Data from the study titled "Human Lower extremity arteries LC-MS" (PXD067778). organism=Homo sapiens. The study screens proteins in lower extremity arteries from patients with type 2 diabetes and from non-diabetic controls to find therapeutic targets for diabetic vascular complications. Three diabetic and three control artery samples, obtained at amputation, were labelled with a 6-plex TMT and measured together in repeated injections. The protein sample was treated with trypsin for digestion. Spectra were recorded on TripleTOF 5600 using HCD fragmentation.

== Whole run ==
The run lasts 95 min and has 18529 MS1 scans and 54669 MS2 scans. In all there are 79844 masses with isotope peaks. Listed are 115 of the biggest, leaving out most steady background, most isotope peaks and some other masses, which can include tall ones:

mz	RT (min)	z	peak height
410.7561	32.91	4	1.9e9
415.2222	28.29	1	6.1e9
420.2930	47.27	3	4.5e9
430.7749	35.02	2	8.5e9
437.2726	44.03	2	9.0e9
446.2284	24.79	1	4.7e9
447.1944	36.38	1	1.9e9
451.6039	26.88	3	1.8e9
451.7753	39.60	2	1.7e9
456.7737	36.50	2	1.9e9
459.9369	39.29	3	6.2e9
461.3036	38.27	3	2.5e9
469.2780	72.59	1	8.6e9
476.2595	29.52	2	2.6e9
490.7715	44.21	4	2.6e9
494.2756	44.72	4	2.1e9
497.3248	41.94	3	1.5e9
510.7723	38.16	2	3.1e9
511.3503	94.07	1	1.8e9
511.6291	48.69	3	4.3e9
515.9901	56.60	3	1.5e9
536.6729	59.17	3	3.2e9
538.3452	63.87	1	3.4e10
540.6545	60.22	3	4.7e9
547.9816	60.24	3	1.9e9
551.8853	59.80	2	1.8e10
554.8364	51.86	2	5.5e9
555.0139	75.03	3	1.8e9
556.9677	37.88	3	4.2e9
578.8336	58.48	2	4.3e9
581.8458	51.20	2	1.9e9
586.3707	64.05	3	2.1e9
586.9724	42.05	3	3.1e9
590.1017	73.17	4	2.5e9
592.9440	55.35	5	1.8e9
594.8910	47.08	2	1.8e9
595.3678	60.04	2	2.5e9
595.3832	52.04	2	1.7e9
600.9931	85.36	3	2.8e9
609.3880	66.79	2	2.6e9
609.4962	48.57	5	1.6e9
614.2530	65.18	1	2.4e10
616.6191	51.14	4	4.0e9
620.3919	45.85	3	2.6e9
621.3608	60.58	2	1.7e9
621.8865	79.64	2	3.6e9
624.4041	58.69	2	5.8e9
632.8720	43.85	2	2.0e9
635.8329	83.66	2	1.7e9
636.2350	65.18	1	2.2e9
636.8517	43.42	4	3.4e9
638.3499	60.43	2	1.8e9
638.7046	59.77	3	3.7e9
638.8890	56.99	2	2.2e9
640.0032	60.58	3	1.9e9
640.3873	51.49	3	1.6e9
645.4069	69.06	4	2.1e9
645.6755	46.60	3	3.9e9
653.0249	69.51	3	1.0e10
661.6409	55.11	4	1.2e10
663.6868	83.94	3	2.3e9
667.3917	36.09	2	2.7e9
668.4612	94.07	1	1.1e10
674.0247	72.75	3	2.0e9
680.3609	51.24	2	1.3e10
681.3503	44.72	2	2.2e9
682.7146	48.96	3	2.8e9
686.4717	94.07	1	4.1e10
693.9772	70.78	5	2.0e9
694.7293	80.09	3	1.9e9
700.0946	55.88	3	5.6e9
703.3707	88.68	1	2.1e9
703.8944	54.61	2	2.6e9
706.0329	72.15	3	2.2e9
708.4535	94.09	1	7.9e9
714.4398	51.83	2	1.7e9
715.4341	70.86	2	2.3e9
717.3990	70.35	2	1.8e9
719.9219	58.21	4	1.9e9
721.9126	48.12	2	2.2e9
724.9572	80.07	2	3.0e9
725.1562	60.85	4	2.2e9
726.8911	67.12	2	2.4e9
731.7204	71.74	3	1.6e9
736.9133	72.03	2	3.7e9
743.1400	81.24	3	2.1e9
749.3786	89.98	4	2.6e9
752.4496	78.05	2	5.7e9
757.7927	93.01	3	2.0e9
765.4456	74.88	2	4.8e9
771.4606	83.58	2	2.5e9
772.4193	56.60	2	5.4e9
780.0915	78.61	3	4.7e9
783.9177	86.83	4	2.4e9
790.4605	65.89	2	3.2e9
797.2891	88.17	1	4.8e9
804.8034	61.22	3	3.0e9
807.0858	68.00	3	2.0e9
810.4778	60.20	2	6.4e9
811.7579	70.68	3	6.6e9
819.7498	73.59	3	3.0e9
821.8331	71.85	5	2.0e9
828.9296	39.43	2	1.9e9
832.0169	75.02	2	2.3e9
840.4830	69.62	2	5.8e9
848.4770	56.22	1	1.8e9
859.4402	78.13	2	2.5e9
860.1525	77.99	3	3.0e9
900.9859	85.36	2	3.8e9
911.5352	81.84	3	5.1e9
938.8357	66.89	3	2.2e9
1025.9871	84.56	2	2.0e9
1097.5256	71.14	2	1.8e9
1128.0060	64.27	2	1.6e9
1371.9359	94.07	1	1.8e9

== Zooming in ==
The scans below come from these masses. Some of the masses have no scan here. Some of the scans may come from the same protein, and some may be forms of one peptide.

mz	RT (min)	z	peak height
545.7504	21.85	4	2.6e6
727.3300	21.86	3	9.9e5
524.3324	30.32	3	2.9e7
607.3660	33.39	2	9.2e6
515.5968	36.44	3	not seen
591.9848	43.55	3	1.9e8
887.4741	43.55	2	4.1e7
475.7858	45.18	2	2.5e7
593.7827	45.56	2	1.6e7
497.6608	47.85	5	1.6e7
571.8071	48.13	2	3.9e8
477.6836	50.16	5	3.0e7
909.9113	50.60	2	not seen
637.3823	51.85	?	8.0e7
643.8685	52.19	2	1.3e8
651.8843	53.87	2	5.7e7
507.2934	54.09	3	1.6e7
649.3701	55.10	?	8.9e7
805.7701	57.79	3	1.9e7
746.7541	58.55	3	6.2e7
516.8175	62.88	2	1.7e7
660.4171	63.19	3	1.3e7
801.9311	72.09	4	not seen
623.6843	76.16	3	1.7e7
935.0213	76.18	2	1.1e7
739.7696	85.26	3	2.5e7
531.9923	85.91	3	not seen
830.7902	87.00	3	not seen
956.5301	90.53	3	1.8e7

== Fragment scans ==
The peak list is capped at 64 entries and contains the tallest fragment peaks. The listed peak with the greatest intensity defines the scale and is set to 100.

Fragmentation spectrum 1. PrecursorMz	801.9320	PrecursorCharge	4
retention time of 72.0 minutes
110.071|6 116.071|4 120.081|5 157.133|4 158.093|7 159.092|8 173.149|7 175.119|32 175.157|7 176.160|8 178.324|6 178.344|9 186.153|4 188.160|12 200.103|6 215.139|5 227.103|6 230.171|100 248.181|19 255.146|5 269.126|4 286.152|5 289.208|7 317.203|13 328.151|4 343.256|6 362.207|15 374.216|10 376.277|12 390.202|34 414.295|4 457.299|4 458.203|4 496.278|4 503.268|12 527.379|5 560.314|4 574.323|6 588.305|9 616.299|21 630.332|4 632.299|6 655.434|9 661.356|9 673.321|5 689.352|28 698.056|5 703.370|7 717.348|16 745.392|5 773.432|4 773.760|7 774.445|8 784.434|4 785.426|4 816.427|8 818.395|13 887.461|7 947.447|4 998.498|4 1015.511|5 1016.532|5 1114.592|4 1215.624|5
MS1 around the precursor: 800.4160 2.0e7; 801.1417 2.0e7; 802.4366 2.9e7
Hits:
1) (+229.16)-SWAEDEK(+229.16)QK(+229.16)AETVQAALEEAQR (secure)
Identified fragments: 230.17 intact tag, 175.12 y1, 317.20 b1, 818.40 b5, 503.27 y4, 374.22 y3, 159.09 Imm-W, 816.43 y7, 887.46 y8, 158.09 y1-NH3, 773.76 b14 3+ isotope, 703.37 b4, 289.21 a1, 574.32 b3, 632.30 y5, 286.15 y2-NH3, 1215.62 y11, 1015.51 y9, 745.39 y6, 1114.59 y10, 947.45 b6, 998.50 y9-NH3, 773.43 b14 3+

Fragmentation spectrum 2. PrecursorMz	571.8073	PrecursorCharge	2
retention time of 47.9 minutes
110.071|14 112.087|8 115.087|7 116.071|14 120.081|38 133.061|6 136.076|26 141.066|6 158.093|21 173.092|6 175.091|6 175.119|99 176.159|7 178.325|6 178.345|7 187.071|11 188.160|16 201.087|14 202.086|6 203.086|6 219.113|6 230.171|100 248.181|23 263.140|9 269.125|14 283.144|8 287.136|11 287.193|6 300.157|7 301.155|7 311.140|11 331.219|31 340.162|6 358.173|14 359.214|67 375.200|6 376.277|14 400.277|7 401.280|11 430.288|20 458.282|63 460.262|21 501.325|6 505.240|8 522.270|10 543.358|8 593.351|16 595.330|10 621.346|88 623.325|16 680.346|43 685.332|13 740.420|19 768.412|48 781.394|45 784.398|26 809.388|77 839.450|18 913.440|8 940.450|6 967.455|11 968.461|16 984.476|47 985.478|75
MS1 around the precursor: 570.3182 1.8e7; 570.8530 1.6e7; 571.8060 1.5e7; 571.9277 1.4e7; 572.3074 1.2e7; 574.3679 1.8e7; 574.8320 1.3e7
Hits:
1) (+229.16)-EVYFAER (secure)
Identified fragments: 230.17 intact tag, 175.12 y1, 621.35 b3, 359.21 b1, 458.28 b2, 768.41 b4, 120.08 Imm-F, 331.22 a1, 784.40 y6, 136.08 Imm-Y, 158.09 y1-NH3, 430.29 a2, 740.42 a4, 839.45 b5, 593.35 a3, 201.09 internal-AE, 358.17 y3-NH3, 685.33 y5, 311.14 internal-YF, 287.14 y2-NH3, 522.27 y4, 263.14 internal-VY, 283.14 internal-YF-CO, 112.09 Imm-R-NH3, 505.24 y4-NH3, 173.09 internal-AE-CO, 375.20 y3, 219.11 internal-FA

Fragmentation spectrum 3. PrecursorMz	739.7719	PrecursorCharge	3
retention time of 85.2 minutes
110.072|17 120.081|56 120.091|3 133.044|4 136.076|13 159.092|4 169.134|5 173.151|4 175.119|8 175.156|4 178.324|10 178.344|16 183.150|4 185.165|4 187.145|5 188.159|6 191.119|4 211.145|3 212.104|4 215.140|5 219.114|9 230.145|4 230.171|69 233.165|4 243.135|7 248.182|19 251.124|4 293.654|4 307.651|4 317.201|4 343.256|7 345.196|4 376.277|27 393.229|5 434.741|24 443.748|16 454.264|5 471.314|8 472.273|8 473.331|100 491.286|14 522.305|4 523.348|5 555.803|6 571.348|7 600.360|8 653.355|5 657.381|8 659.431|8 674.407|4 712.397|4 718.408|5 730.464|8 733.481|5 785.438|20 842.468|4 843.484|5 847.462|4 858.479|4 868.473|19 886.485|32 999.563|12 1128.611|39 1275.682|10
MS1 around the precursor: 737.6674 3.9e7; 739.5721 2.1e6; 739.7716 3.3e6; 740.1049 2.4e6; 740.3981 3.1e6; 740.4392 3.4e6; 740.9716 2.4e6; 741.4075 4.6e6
Hits:
1) (+229.16)-LQEGQTLEFLVASVPK(+229.16) (secure)
Identified fragments: 473.33 y2, 230.17 intact tag, 120.08 Imm-F, 1128.61 b8, 886.49 b6, 376.28 y1, 785.44 b5, 868.47 b6-H2O, 999.56 b7, 1275.68 b9, 471.31 b2, 659.43 y4, 600.36 b3, 657.38 b4, 730.46 y5, 243.14 internal-LE, 343.26 b1, 187.15 internal-TL-CO, 215.14 internal-TL

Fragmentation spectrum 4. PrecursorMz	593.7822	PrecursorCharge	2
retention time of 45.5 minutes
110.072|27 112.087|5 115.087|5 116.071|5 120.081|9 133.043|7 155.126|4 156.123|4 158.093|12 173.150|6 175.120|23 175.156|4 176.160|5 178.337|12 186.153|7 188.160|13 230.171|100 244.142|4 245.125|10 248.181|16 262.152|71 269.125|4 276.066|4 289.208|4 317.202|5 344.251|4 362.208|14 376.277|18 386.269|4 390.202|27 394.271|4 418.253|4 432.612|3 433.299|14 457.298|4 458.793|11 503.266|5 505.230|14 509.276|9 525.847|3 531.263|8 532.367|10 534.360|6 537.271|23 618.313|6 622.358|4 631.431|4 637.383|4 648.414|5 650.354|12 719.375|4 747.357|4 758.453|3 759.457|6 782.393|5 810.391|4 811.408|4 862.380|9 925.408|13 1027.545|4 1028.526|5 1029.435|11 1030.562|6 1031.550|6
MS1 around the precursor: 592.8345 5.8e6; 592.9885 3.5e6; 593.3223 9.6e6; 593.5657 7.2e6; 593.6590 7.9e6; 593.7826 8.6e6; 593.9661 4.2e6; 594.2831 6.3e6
Hits:
1) (+229.16)-C(+57.02)FLC(+57.02)DSR (probable)
2) (+229.16)-C(+57.02)FIC(+57.02)DSR (outside chance)
The I/L forms fit the peaks equally well.
Identified fragments under the best match: 230.17 intact tag, 262.15 y2, 390.20 b1, 537.27 b2, 175.12 y1, 362.21 a1, 925.41 b5, 650.35 b3, 158.09 y1-NH3, 245.13 y2-NH3, 120.08 Imm-F, 509.28 a2, 133.04 Imm-C(cam), 112.09 Imm-R-NH3, 782.39 a4, 810.39 b4, 622.36 a3, 244.14 y2-H2O

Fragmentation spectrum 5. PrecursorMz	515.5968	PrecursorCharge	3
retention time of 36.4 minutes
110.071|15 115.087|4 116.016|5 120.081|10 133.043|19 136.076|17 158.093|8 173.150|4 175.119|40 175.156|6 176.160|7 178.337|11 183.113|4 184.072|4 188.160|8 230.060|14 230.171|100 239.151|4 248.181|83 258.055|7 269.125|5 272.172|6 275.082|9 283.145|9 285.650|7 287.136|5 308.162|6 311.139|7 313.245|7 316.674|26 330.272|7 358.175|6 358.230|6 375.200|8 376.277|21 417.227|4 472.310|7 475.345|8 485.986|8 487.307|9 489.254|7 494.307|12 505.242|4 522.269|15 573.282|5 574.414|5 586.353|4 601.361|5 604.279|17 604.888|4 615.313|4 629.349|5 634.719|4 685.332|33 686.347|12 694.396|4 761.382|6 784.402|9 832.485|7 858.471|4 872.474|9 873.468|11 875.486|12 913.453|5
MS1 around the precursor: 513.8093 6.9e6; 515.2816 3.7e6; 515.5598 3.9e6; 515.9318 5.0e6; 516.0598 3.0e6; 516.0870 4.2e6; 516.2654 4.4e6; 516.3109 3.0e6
Compared with scan 2, this peptide measures about 402.17 Da heavier. Shared peaks include that scan's y1, y3, y4, y5 and y6. Shifted by that mass: that scan's b1 to 761.38 (b4 here).
Hits:
1) C(+57.02)NK(+229.16)EVYFAER (secure)
Identified fragments: 230.17 intact tag, 175.12 y1, 685.33 y5, 316.67 b3 2+, 133.04 a1, 136.08 Imm-Y, 522.27 y4, 120.08 Imm-F, 784.40 y6, 275.08 b2, 158.09 y1-NH3, 375.20 y3, 258.06 b2-NH3, 358.18 y3-NH3, 761.38 b4, 308.16 b3-NH3 2+, 913.45 y7, 287.14 y2-NH3, 505.24 y4-NH3, 615.31 b3-NH3

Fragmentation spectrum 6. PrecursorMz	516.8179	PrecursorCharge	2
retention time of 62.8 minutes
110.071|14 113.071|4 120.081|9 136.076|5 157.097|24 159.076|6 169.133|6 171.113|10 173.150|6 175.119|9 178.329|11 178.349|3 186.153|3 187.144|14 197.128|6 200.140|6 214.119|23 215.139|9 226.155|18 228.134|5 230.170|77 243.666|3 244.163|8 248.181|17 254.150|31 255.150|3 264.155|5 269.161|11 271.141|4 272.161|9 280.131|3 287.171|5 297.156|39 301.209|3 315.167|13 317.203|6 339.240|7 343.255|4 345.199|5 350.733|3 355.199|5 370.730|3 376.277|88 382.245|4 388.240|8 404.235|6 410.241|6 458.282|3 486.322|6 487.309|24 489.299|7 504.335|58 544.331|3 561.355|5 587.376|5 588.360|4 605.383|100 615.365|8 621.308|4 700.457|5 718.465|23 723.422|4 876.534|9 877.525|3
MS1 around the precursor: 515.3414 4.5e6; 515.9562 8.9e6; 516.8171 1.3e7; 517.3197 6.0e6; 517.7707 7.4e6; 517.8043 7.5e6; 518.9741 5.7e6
Hits: unidentified

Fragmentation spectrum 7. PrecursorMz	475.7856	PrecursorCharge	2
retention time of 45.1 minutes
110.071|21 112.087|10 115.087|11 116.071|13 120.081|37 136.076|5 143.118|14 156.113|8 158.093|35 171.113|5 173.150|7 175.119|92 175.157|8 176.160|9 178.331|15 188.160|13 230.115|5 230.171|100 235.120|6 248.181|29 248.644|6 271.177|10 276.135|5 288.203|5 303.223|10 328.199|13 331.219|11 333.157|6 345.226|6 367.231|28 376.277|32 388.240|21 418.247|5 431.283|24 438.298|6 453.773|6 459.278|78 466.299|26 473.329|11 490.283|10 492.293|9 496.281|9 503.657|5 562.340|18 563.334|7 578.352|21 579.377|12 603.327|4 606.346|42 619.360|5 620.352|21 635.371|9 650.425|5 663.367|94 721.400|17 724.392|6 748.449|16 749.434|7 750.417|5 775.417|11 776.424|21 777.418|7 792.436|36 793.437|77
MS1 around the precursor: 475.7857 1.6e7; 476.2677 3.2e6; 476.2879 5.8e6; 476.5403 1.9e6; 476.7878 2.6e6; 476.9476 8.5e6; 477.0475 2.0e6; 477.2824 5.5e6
Hits:
1) (+229.16)-TGAFGLR (secure)
Identified fragments: 230.17 intact tag, 663.37 b5, 175.12 y1, 459.28 b3, 606.35 b4, 120.08 Imm-F, 158.09 y1-NH3, 431.28 a3, 388.24 b2, 620.35 y6, 578.35 a4, 143.12 internal-GL-CO, 328.20 y3-NH3, 331.22 b1, 271.18 y2-NH3, 112.09 Imm-R-NH3, 303.22 a1, 635.37 a5, 492.29 y4, 563.33 y5, 333.16 internal-GAFG, 345.23 y3, 276.14 internal-GAF, 171.11 internal-GL, 288.20 y2, 603.33 y6-NH3

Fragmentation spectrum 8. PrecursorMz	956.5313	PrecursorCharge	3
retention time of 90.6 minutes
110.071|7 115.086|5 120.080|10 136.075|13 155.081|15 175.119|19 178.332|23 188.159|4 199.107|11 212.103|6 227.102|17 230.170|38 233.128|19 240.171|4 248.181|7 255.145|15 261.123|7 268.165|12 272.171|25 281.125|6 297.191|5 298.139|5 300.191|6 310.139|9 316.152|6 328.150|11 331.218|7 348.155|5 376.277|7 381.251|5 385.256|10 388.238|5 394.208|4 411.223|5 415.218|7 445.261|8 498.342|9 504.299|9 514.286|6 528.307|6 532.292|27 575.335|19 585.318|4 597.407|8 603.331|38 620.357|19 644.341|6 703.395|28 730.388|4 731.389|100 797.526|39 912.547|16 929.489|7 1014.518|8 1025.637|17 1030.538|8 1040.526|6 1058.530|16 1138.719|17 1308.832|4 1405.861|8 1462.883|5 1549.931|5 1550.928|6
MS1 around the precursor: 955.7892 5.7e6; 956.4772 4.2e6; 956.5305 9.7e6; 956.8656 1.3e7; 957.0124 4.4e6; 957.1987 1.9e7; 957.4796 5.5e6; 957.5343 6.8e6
Hits:
1) (+229.16)-TGGSAQPETPYSGPGLLIDSLVLLPR (secure)
Identified fragments: 731.39 b6, 797.53 y7, 603.33 b5, 230.17 intact tag, 703.40 a6, 532.29 b4, 272.17 y2, 233.13 internal-PY-CO, 175.12 y1, 575.34 a5, 1025.64 y9, 1138.72 y10, 227.10 internal-PE, 1058.53 b9, 912.55 y8, 155.08 internal-GP, 255.15 y2-NH3, 136.08 Imm-Y, 268.17 internal-PGL, 328.15 internal-PET, 199.11 internal-TP, 385.26 y3, 504.30 a4, 310.14 internal-PET-H2O, 498.34 y4, 597.41 y5, 445.26 b3, 1030.54 a9, 415.22 internal-DSLV, 331.22 b1, 261.12 internal-PY, 1040.53 b9-H2O, 300.19 internal-SLV, 514.29 b4-H2O, 316.15 internal-IDS, 212.10 internal-GPG, 1550.93 y15 isotope, 388.24 b2, 298.14 internal-IDS-H2O, 381.25 internal-PGLL, 1462.88 y14, 1549.93 y15, 348.16 internal-PYS, 1308.83 y12, 585.32 b5-H2O

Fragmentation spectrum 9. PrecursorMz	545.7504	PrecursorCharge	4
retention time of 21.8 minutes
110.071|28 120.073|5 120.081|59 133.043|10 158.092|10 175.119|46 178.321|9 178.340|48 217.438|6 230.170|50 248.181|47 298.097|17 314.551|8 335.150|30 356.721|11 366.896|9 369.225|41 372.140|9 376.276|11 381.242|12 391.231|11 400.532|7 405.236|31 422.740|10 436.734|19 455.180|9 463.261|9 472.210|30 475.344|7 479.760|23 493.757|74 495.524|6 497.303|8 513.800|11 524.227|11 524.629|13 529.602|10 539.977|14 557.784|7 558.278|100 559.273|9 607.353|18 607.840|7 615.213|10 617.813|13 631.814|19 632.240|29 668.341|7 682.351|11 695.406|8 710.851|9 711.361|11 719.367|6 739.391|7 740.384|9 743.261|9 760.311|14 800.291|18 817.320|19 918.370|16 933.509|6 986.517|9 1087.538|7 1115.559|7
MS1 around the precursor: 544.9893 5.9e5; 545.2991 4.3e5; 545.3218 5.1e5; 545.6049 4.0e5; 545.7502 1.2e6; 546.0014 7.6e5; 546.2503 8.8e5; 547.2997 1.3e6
Hits:
1) (+229.16)-ARGPTC(+57.02)NEFTGQC(+57.02)HC(+57.02)R (secure)
Identified fragments: 558.28 b8 2+, 493.76 b7 2+, 120.08 Imm-F, 230.17 intact tag, 175.12 y1, 335.15 y2, 472.21 y3, 632.24 y4, 110.07 Imm-H, 631.81 b9 2+, 817.32 y6, 436.73 b6 2+, 800.29 y6-NH3, 298.10 internal-C(+57.02)H, 918.37 y7, 356.72 b5 2+, 133.04 Imm-C(cam), 158.09 y1-NH3, 615.21 y4-NH3, 986.52 b7, 372.14 y5-NH3 2+, 710.85 b11 2+, 455.18 y3-NH3, 695.41 b5-NH3, 497.30 b3-NH3, 1115.56 b8

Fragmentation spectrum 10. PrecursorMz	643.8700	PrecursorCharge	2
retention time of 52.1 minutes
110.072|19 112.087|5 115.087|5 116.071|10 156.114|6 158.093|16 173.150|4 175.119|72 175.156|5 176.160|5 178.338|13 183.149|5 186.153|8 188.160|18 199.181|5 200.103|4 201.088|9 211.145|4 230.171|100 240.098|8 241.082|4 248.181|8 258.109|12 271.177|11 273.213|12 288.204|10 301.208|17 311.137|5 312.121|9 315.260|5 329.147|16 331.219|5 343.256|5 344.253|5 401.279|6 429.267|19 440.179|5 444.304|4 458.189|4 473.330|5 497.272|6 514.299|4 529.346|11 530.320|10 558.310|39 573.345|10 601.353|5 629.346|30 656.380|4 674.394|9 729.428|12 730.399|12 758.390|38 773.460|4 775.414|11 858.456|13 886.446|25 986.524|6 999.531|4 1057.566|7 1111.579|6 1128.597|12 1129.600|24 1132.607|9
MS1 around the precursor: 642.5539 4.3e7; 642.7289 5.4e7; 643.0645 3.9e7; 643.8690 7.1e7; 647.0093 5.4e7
Hits:
1) (+229.16)-AQEAEQLLR (secure)
Identified fragments: 230.17 intact tag, 175.12 y1, 558.31 b3, 758.39 b5, 629.35 b4, 886.45 b6, 429.27 b2, 301.21 b1, 329.15 internal-QEA, 158.09 y1-NH3, 858.46 a6, 729.43 y6, 273.21 a1, 730.40 a5, 258.11 internal-QE, 529.35 y4, 271.18 y2-NH3, 288.20 y2, 201.09 internal-EA, 240.10 internal-QE-H2O, 986.52 y8, 601.35 a4, 311.14 internal-QEA-H2O, 112.09 Imm-R-NH3, 458.19 internal-QEAE, 999.53 b7

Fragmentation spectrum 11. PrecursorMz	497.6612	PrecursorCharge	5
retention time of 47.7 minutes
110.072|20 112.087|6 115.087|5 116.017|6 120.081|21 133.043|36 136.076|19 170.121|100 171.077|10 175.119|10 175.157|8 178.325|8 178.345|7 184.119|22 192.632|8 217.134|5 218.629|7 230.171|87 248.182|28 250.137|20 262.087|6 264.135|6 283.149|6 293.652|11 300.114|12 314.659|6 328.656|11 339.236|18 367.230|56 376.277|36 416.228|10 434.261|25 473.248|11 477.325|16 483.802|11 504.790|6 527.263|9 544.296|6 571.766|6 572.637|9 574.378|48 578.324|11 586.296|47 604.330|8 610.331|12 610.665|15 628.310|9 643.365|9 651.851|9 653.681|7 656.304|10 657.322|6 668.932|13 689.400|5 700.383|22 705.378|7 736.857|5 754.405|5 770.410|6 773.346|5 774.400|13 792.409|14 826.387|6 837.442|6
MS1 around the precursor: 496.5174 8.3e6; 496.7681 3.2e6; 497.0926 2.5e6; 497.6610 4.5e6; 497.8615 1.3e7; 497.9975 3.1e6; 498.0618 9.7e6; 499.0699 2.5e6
Hits:
1) (+229.16)-HC(+57.02)ELC(+57.02)RPFFYRDPTK(+229.16) (secure)
Identified fragments: 230.17 intact tag, 367.23 b1, 574.38 y3, 376.28 y1, 133.04 Imm-C(cam), 700.38 y9 2+, 184.12 b1 2+, 120.08 Imm-F, 110.07 Imm-H, 136.08 Imm-Y, 339.24 a1, 477.33 y2, 610.67 y12 3+ isotope, 610.33 y12 3+, 328.66 b3 2+, 578.32 y7 2+, 656.30 b3, 572.64 y11 3+, 628.31 a3, 527.26 b2, 264.14 b2 2+, 504.79 y6 2+, 112.09 Imm-R-NH3, 826.39 internal-PFFYRD, 689.40 y4

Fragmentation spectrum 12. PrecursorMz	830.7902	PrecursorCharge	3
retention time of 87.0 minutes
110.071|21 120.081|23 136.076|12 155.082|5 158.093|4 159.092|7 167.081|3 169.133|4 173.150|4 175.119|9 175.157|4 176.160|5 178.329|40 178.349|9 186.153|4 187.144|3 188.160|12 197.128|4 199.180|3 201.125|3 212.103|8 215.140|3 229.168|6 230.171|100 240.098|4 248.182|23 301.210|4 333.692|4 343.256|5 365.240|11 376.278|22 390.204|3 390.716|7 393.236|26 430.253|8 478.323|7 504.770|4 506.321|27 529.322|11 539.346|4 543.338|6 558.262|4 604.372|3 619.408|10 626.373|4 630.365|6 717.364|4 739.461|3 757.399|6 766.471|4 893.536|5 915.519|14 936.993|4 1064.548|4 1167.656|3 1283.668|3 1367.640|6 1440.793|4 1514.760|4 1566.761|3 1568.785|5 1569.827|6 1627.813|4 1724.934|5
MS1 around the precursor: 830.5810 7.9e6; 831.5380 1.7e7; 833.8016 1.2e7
Hits:
1) (+229.16)-YLIFPNPVC(+57.02)LEPGISYK(+229.16) and a sodium ion in place of a proton (+21.982 Da), position not fixed by the fragments (probable)
Identified fragments: 230.17 intact tag, 506.32 b2, 393.24 b1, 120.08 Imm-F, 376.28 y1, 136.08 Imm-Y, 365.24 a1, 619.41 b3, 478.32 a2, 757.40 y11 2+, 893.54 y6, 766.47 b4, 539.35 y2, 626.37 y3, 739.46 y4

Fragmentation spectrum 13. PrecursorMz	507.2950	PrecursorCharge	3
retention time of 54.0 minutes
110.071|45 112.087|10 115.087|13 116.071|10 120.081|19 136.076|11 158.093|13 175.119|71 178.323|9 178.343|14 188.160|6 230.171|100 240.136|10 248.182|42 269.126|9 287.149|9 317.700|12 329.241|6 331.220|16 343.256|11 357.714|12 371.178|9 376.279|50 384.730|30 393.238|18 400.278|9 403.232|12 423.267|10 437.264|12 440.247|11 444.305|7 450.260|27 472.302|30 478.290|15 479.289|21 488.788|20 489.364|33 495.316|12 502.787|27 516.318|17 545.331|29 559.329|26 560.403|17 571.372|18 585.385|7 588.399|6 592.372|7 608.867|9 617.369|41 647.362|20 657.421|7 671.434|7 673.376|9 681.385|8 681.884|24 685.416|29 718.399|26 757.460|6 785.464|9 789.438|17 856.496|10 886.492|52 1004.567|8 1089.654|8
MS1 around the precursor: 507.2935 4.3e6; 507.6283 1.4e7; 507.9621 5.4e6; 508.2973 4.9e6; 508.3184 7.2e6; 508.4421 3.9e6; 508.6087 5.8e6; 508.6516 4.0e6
Hits:
1) (+229.16)-TFRPAAMLVER (secure)
Identified fragments: 230.17 intact tag, 175.12 y1, 886.49 y8, 617.37 b3-NH3, 502.79 b7 2+, 559.33 b8 2+, 718.40 y6, 647.36 y5, 120.08 Imm-F, 393.24 b5-NH3 2+, 516.32 y4, 789.44 y7, 331.22 b1, 478.29 b2, 158.09 y1-NH3, 403.23 y3, 437.26 b6 2+, 317.70 b3 2+, 357.71 b4-NH3 2+, 112.09 Imm-R-NH3, 856.50 b6-NH3, 240.14 internal-PAA, 608.87 b9 2+, 785.46 b5-NH3, 673.38 b10 2+, 371.18 internal-PAAM, 1004.57 b7

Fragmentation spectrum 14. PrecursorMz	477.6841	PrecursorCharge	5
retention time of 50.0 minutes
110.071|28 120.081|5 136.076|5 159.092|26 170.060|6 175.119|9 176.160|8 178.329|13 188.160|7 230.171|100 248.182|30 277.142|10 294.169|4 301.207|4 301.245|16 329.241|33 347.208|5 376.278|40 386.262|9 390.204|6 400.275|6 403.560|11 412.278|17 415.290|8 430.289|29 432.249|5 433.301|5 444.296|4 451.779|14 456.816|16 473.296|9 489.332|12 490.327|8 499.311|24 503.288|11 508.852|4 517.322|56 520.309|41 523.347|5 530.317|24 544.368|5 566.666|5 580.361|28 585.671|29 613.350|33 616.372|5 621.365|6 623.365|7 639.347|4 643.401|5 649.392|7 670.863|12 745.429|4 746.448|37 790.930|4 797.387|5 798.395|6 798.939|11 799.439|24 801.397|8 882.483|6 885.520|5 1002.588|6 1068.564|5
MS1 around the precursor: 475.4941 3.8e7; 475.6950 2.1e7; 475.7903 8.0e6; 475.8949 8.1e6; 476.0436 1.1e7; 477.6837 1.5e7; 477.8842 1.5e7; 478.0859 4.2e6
Hits:
1) (+229.16)-VTSLGK(+229.16)DWHRPC(+57.02)LK(+229.16) (secure)
Identified fragments: 230.17 intact tag, 517.32 b3, 520.31 y6 2+, 376.28 y1, 746.45 y4, 613.35 y7 2+, 329.24 b1, 430.29 b2, 585.67 y10 3+, 110.07 Imm-H, 580.36 b7 2+, 159.09 Imm-W, 530.32 internal-GK(+229.16)D, 499.31 b3-H2O, 412.28 b2-H2O, 301.25 a1, 451.78 y5 2+, 670.86 y8 2+, 473.30 internal-K(+229.16)D, 415.29 internal-GK(+229.16), 623.37 y11 3+, 649.39 y3, 643.40 internal-LGK(+229.16)D, 566.67 y9 3+, 347.21 y6 3+, 885.52 y5-NH3, 294.17 internal-HR

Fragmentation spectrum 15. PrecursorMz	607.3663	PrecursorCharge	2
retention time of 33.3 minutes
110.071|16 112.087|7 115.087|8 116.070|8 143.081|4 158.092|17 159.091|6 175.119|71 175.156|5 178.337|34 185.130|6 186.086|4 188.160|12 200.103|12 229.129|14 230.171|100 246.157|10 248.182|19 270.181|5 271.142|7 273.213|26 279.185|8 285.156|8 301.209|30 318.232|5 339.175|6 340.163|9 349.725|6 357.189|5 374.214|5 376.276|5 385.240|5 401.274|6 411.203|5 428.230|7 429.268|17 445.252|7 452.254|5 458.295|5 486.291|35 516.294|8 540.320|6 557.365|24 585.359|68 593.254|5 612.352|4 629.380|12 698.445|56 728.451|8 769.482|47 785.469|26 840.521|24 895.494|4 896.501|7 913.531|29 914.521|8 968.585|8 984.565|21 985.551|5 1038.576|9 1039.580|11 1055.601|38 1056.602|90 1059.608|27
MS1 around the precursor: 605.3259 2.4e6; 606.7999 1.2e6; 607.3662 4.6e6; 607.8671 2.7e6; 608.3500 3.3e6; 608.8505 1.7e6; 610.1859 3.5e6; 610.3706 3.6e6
Hits:
1) (+229.16)-AQGVLAAQAR (secure)
Identified fragments: 230.17 intact tag, 175.12 y1, 585.36 b4, 698.45 b5, 769.48 b6, 486.29 b3, 301.21 b1, 913.53 y9, 785.47 y8, 273.21 a1, 840.52 b7, 557.37 a4, 158.09 y1-NH3, 429.27 b2, 229.13 y2-NH3, 200.10 internal-AQ, 629.38 y6, 246.16 y2, 516.29 y5, 728.45 y7, 968.59 b8, 115.09 internal-AA-CO, 285.16 internal-QGV, 445.25 y4, 271.14 internal-AAQ, 896.50 y9-NH3, 112.09 Imm-R-NH3, 428.23 y4-NH3, 401.27 a2, 185.13 internal-LA, 458.30 a3, 357.19 y3-NH3, 270.18 internal-GVL, 374.21 y3, 612.35 y6-NH3, 143.08 internal-AA

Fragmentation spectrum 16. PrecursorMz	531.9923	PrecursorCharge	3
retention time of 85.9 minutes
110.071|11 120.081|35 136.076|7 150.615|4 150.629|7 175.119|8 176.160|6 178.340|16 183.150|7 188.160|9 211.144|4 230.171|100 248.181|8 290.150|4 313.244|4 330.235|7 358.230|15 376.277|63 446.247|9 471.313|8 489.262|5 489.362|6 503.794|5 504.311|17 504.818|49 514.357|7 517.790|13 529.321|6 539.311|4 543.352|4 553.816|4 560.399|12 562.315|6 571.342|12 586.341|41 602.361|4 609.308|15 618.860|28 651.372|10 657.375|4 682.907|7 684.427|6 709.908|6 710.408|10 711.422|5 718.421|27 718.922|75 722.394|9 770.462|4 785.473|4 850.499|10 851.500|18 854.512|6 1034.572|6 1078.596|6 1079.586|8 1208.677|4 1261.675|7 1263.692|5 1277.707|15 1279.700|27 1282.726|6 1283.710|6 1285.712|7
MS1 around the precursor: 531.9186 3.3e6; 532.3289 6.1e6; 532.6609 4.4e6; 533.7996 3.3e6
Hits:
1) (+229.16)-QLDALLEALK(+229.16) with a sodium ion in place of a proton (+21.982 Da); the site is not settled (probable)
Identified fragments: 230.17 intact tag, 376.28 y1, 504.82 y7 2+, 586.34 b3, 358.23 b1, 560.40 y3, 471.31 b2, 330.24 a1, 489.36 y2, 1034.57 b7, 711.42 y4, 770.46 b5, 657.38 b4, 553.82 y8-NH3 2+

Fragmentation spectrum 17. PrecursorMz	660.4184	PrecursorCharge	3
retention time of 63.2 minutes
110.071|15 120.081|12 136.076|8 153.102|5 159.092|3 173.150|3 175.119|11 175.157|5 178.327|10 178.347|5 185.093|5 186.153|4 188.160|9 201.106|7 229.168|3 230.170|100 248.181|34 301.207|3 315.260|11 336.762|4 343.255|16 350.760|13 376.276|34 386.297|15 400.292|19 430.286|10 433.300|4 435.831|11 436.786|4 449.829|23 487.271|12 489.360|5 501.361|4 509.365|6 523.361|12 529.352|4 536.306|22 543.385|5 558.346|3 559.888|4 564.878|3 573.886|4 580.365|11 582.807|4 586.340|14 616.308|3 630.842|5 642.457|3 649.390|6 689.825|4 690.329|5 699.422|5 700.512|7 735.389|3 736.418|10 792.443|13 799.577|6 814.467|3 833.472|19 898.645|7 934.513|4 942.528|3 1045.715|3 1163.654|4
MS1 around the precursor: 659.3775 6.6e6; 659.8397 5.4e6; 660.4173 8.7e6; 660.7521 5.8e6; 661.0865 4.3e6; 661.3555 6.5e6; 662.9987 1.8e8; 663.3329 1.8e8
Hits:
1) (+229.16)-IK(+229.16)VVFTPSIC(+57.02)K(+229.16) (secure)
Identified fragments: 230.17 intact tag, 376.28 y1, 449.83 b4 2+, 536.31 y2, 400.29 b3 2+, 833.47 y5, 343.26 b1, 350.76 b2 2+, 120.08 Imm-F, 523.36 b5 2+, 315.26 a1, 736.42 y4, 700.51 b2, 898.65 b4, 799.58 b3, 649.39 y3, 573.89 b6 2+, 934.51 y6, 1045.72 b5, 564.88 b6-H2O 2+

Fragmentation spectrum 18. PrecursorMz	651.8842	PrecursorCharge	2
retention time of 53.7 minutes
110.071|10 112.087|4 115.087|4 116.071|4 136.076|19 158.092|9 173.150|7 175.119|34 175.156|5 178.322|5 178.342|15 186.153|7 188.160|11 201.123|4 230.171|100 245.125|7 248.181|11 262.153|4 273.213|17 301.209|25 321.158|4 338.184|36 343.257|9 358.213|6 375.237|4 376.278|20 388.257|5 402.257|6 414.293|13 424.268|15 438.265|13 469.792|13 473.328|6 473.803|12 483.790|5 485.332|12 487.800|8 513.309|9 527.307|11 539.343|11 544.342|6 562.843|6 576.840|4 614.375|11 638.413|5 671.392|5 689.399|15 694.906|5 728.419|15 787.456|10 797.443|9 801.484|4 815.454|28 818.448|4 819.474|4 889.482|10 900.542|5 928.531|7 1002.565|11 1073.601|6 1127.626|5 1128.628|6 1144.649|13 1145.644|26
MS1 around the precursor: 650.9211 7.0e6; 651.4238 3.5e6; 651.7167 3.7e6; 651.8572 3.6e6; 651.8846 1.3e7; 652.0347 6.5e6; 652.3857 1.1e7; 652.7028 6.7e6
Hits:
1) (+229.16)-ALAEGGSILSR (secure)
Identified fragments: 230.17 intact tag, 175.12 y1, 815.45 b7, 301.21 b1, 273.21 a1, 689.40 y7, 728.42 b6, 414.29 b2, 485.33 b3, 1002.57 y10, 614.38 b4, 889.48 y9, 787.46 a7, 797.44 b7-H2O, 158.09 y1-NH3, 245.13 y2-NH3, 928.53 b8, 358.21 y3-NH3, 671.39 b5, 900.54 a8, 262.15 y2, 818.45 y8, 112.09 Imm-R-NH3, 375.24 y3

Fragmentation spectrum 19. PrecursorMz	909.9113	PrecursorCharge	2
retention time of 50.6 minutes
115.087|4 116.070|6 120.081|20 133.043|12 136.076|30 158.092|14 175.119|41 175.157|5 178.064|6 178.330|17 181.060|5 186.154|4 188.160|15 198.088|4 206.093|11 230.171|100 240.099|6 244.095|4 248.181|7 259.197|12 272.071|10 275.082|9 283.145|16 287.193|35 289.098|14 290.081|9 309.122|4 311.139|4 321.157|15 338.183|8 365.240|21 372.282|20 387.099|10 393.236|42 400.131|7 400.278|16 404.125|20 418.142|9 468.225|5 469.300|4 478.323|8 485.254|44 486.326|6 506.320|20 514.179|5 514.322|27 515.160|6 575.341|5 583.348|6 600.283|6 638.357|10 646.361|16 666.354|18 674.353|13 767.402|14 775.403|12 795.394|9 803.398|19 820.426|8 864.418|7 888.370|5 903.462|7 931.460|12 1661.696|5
Hits:
1) (+229.16)-GLNC(+57.02)EQC(+57.02)QDFYR (secure)
Identified fragments: 230.17 intact tag, 485.25 y3, 175.12 y1, 287.19 b1, 136.08 Imm-Y, 514.32 b3, 372.28 a2, 120.08 Imm-F, 404.13 internal-NC(+57.02)E, 803.40 b5, 646.36 a4, 400.28 b2, 321.16 y2-NH3, 158.09 y1-NH3, 674.35 b4, 133.04 Imm-C(cam), 259.20 a1, 775.40 a5, 931.46 b6, 418.14 internal-C(+57.02)EQ, 338.18 y2, 400.13 internal-C(+57.02)EQ-H2O, 903.46 a6, 486.33 a3, 600.28 y4, 468.23 y3-NH3, 888.37 y6

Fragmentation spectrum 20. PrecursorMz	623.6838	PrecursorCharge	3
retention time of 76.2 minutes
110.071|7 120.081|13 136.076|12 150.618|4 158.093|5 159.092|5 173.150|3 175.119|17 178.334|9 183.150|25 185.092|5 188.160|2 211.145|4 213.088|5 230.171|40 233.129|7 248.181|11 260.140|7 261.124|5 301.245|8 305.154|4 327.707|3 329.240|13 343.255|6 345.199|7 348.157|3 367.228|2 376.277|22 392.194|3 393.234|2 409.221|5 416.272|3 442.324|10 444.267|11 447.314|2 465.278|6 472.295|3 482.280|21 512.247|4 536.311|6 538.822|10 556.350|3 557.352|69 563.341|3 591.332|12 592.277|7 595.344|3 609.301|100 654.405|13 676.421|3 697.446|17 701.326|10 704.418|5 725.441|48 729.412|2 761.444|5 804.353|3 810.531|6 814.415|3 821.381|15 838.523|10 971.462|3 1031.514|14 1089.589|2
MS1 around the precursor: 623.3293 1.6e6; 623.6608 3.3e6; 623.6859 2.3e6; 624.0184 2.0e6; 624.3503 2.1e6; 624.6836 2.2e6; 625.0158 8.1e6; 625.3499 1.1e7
Hits:
1) (+229.16)-VLDPAIPIPDPYSSR (secure)
Identified fragments: 609.30 y5, 557.35 b3, 725.44 b5, 230.17 intact tag, 183.15 internal-IP-CO, 175.12 y1, 697.45 a5, 821.38 y7, 1031.51 y9, 329.24 b1, 654.41 b4, 136.08 Imm-Y, 442.32 b2, 838.52 b6, 301.25 a1, 233.13 internal-PY-CO, 592.28 y5-NH3, 810.53 a6, 213.09 internal-DP, 185.09 internal-DP-CO, 261.12 internal-PY, 158.09 y1-NH3, 211.15 internal-IP, 305.15 y5 2+, 512.25 y4, 804.35 y7-NH3, 348.16 internal-PYS

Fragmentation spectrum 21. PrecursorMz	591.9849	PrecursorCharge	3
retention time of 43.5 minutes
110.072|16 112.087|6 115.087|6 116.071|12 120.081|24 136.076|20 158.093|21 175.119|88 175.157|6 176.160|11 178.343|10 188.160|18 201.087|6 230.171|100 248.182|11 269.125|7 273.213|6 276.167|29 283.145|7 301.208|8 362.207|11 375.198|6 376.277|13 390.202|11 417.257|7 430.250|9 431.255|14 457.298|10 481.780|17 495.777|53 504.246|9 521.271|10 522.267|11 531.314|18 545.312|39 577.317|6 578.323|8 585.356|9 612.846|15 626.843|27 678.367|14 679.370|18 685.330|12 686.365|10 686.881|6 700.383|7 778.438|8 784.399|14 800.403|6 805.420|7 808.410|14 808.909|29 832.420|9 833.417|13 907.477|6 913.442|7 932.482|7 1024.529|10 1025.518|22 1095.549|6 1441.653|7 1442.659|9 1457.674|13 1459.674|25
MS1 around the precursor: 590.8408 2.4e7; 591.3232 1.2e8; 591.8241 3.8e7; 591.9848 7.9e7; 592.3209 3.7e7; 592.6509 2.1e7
Against scan 5, this peptide measures about 229.16 Da heavier. Recurring here: scan 5's y1, y3, y4, y5, y6 and y7. Moved by the same mass, divided by the ion's charge: scan 5's b2 to 504.25, b3 2+ to 431.26.
Hits:
1) (+229.16)-C(+57.02)NK(+229.16)EVYFAER (secure)
Identified fragments: 230.17 intact tag, 175.12 y1, 495.78 b4 2+, 545.31 b5 2+, 626.84 b6 2+, 120.08 Imm-F, 158.09 y1-NH3, 136.08 Imm-Y, 431.26 b3 2+, 784.40 y6, 685.33 y5, 522.27 y4, 390.20 b1, 362.21 a1, 504.25 b2, 700.38 b7 2+, 913.44 y7, 112.09 Imm-R-NH3, 375.20 y3

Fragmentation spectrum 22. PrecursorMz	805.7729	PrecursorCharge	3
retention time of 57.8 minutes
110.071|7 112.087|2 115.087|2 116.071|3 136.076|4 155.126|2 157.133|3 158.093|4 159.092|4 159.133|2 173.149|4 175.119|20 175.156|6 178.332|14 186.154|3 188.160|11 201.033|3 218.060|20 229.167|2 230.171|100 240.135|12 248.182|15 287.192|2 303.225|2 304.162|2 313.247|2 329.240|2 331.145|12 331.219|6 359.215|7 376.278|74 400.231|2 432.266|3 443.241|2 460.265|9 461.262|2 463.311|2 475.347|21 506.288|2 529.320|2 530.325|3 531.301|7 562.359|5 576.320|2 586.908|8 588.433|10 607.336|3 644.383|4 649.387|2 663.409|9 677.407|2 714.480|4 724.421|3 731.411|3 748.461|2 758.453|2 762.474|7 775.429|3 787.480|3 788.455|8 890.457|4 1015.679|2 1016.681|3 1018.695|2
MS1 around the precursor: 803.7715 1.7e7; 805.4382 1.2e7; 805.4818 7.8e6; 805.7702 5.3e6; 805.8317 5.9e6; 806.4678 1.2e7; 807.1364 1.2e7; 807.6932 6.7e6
Hits:
1) (+229.16)-TEALMDAQK(+229.16)EDFNSK(+229.16) as its M+1 isotope (secure)
Identified fragments: 230.17 intact tag, 376.28 y1, 460.27 b2, 531.30 b3, 331.22 b1, 890.46 b6, 644.38 b4, 775.43 b5, 432.27 a2, 724.42 y4, 303.23 a1, 463.31 y2

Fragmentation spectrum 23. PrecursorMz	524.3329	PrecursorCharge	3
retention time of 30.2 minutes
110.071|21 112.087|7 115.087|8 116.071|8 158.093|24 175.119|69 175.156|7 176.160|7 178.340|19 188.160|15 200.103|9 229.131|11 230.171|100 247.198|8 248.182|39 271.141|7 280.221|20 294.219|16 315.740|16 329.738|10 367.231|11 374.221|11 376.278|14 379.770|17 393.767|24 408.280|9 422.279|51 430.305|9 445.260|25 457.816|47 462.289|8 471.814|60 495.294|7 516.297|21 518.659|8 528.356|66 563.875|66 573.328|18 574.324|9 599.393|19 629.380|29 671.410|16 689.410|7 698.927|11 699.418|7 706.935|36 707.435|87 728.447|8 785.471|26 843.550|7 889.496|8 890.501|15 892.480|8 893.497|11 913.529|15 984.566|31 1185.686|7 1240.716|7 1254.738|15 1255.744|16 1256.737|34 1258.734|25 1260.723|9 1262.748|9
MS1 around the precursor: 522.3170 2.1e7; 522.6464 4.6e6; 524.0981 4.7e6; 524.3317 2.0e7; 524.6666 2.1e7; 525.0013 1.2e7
Against scan 15, this peptide measures about 357.26 Da heavier. Recurring here: that scan's y1, y3, y4, y5, y6, y7, y8 and y9. Moved by the same mass: scan 15's b3 to 843.55 (b4 here).
Hits:
1) (+229.16)-K(+229.16)AQGVLAAQAR (secure)
Identified fragments: 230.17 intact tag, 175.12 y1, 528.36 b6 2+, 563.88 b7 2+, 471.81 b5 2+, 422.28 b4 2+, 984.57 y10, 629.38 y6, 785.47 y8, 445.26 y4, 393.77 b3 2+, 158.09 y1-NH3, 516.30 y5, 599.39 b8 2+, 294.22 b1 2+, 913.53 y9, 229.13 y2-NH3, 374.22 y3, 329.74 b2 2+, 200.10 internal-AQ, 518.66 p-NH3 3+, 728.45 y7, 112.09 Imm-R-NH3, 271.14 internal-AAQ, 843.55 b4

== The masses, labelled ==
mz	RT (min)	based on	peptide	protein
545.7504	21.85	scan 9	(+229.16)-ARGPTC(+57.02)NEFTGQC(+57.02)HC(+57.02)R	LAMB2
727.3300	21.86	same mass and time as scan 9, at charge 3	(+229.16)-ARGPTC(+57.02)NEFTGQC(+57.02)HC(+57.02)R	LAMB2
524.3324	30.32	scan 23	(+229.16)-K(+229.16)AQGVLAAQAR	LAMB2
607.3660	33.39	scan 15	(+229.16)-AQGVLAAQAR	LAMB2
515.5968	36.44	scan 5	C(+57.02)NK(+229.16)EVYFAER	CRIP1
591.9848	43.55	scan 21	(+229.16)-C(+57.02)NK(+229.16)EVYFAER	CRIP1
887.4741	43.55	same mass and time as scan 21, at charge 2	(+229.16)-C(+57.02)NK(+229.16)EVYFAER	CRIP1
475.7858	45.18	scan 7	(+229.16)-TGAFGLR	LAMB2
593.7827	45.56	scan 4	(+229.16)-C(+57.02)FLC(+57.02)DSR	LAMB2 (or a close relative)
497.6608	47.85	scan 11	(+229.16)-HC(+57.02)ELC(+57.02)RPFFYRDPTK(+229.16)	LAMB2
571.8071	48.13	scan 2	(+229.16)-EVYFAER	CRIP1
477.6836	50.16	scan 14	(+229.16)-VTSLGK(+229.16)DWHRPC(+57.02)LK(+229.16)	CRIP1
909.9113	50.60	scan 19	(+229.16)-GLNC(+57.02)EQC(+57.02)QDFYR	LAMB2
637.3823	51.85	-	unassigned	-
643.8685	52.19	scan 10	(+229.16)-AQEAEQLLR	LAMB2
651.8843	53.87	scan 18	(+229.16)-ALAEGGSILSR	LAMB2
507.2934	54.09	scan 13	(+229.16)-TFRPAAMLVER	LAMB2 (or a close relative)
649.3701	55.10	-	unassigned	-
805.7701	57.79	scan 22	(+229.16)-TEALMDAQK(+229.16)EDFNSK(+229.16) as its M+1 isotope	LAMB2
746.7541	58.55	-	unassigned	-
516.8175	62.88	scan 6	unassigned	-
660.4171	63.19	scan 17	(+229.16)-IK(+229.16)VVFTPSIC(+57.02)K(+229.16)	LTBP1
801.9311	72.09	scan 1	(+229.16)-SWAEDEK(+229.16)QK(+229.16)AETVQAALEEAQR	LAMB2
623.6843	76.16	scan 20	(+229.16)-VLDPAIPIPDPYSSR	LAMB2
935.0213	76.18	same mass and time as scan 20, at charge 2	(+229.16)-VLDPAIPIPDPYSSR	LAMB2
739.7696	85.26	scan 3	(+229.16)-LQEGQTLEFLVASVPK(+229.16)	LAMB2
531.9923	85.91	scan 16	(+229.16)-QLDALLEALK(+229.16) with a sodium ion in place of a proton (+21.982 Da) (unlocalised)	LAMB2
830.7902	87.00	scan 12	(+229.16)-YLIFPNPVC(+57.02)LEPGISYK(+229.16) plus a sodium ion in place of a proton (+21.982 Da), site not determined	LAMB2
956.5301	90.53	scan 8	(+229.16)-TGGSAQPETPYSGPGLLIDSLVLLPR	LAMB2

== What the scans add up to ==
- Scans 1, 3, 4, 7, 8, 9, 10, 11, 12, 13, 15, 16, 18, 19, 20, 22 and 23: 17 peptides of Laminin subunit beta-2 (LAMB2, P55268). These scans cover residues 88-94, 154-164, 221-235, 318-329, 385-399, 602-617, 674-690, 698-723, 854-860, 1102-1117, 1368-1382, 1466-1476, 1595-1616, 1662-1671, 1695-1703 and 1720-1730 of its 1798 residues. 2 of the peptides could also come from a close relative.
- Scans 2, 5, 14 and 21: 3 peptides of Cysteine-rich protein 1 (CRIP1, P50238). These scans cover residues 7-30 of its 77 residues.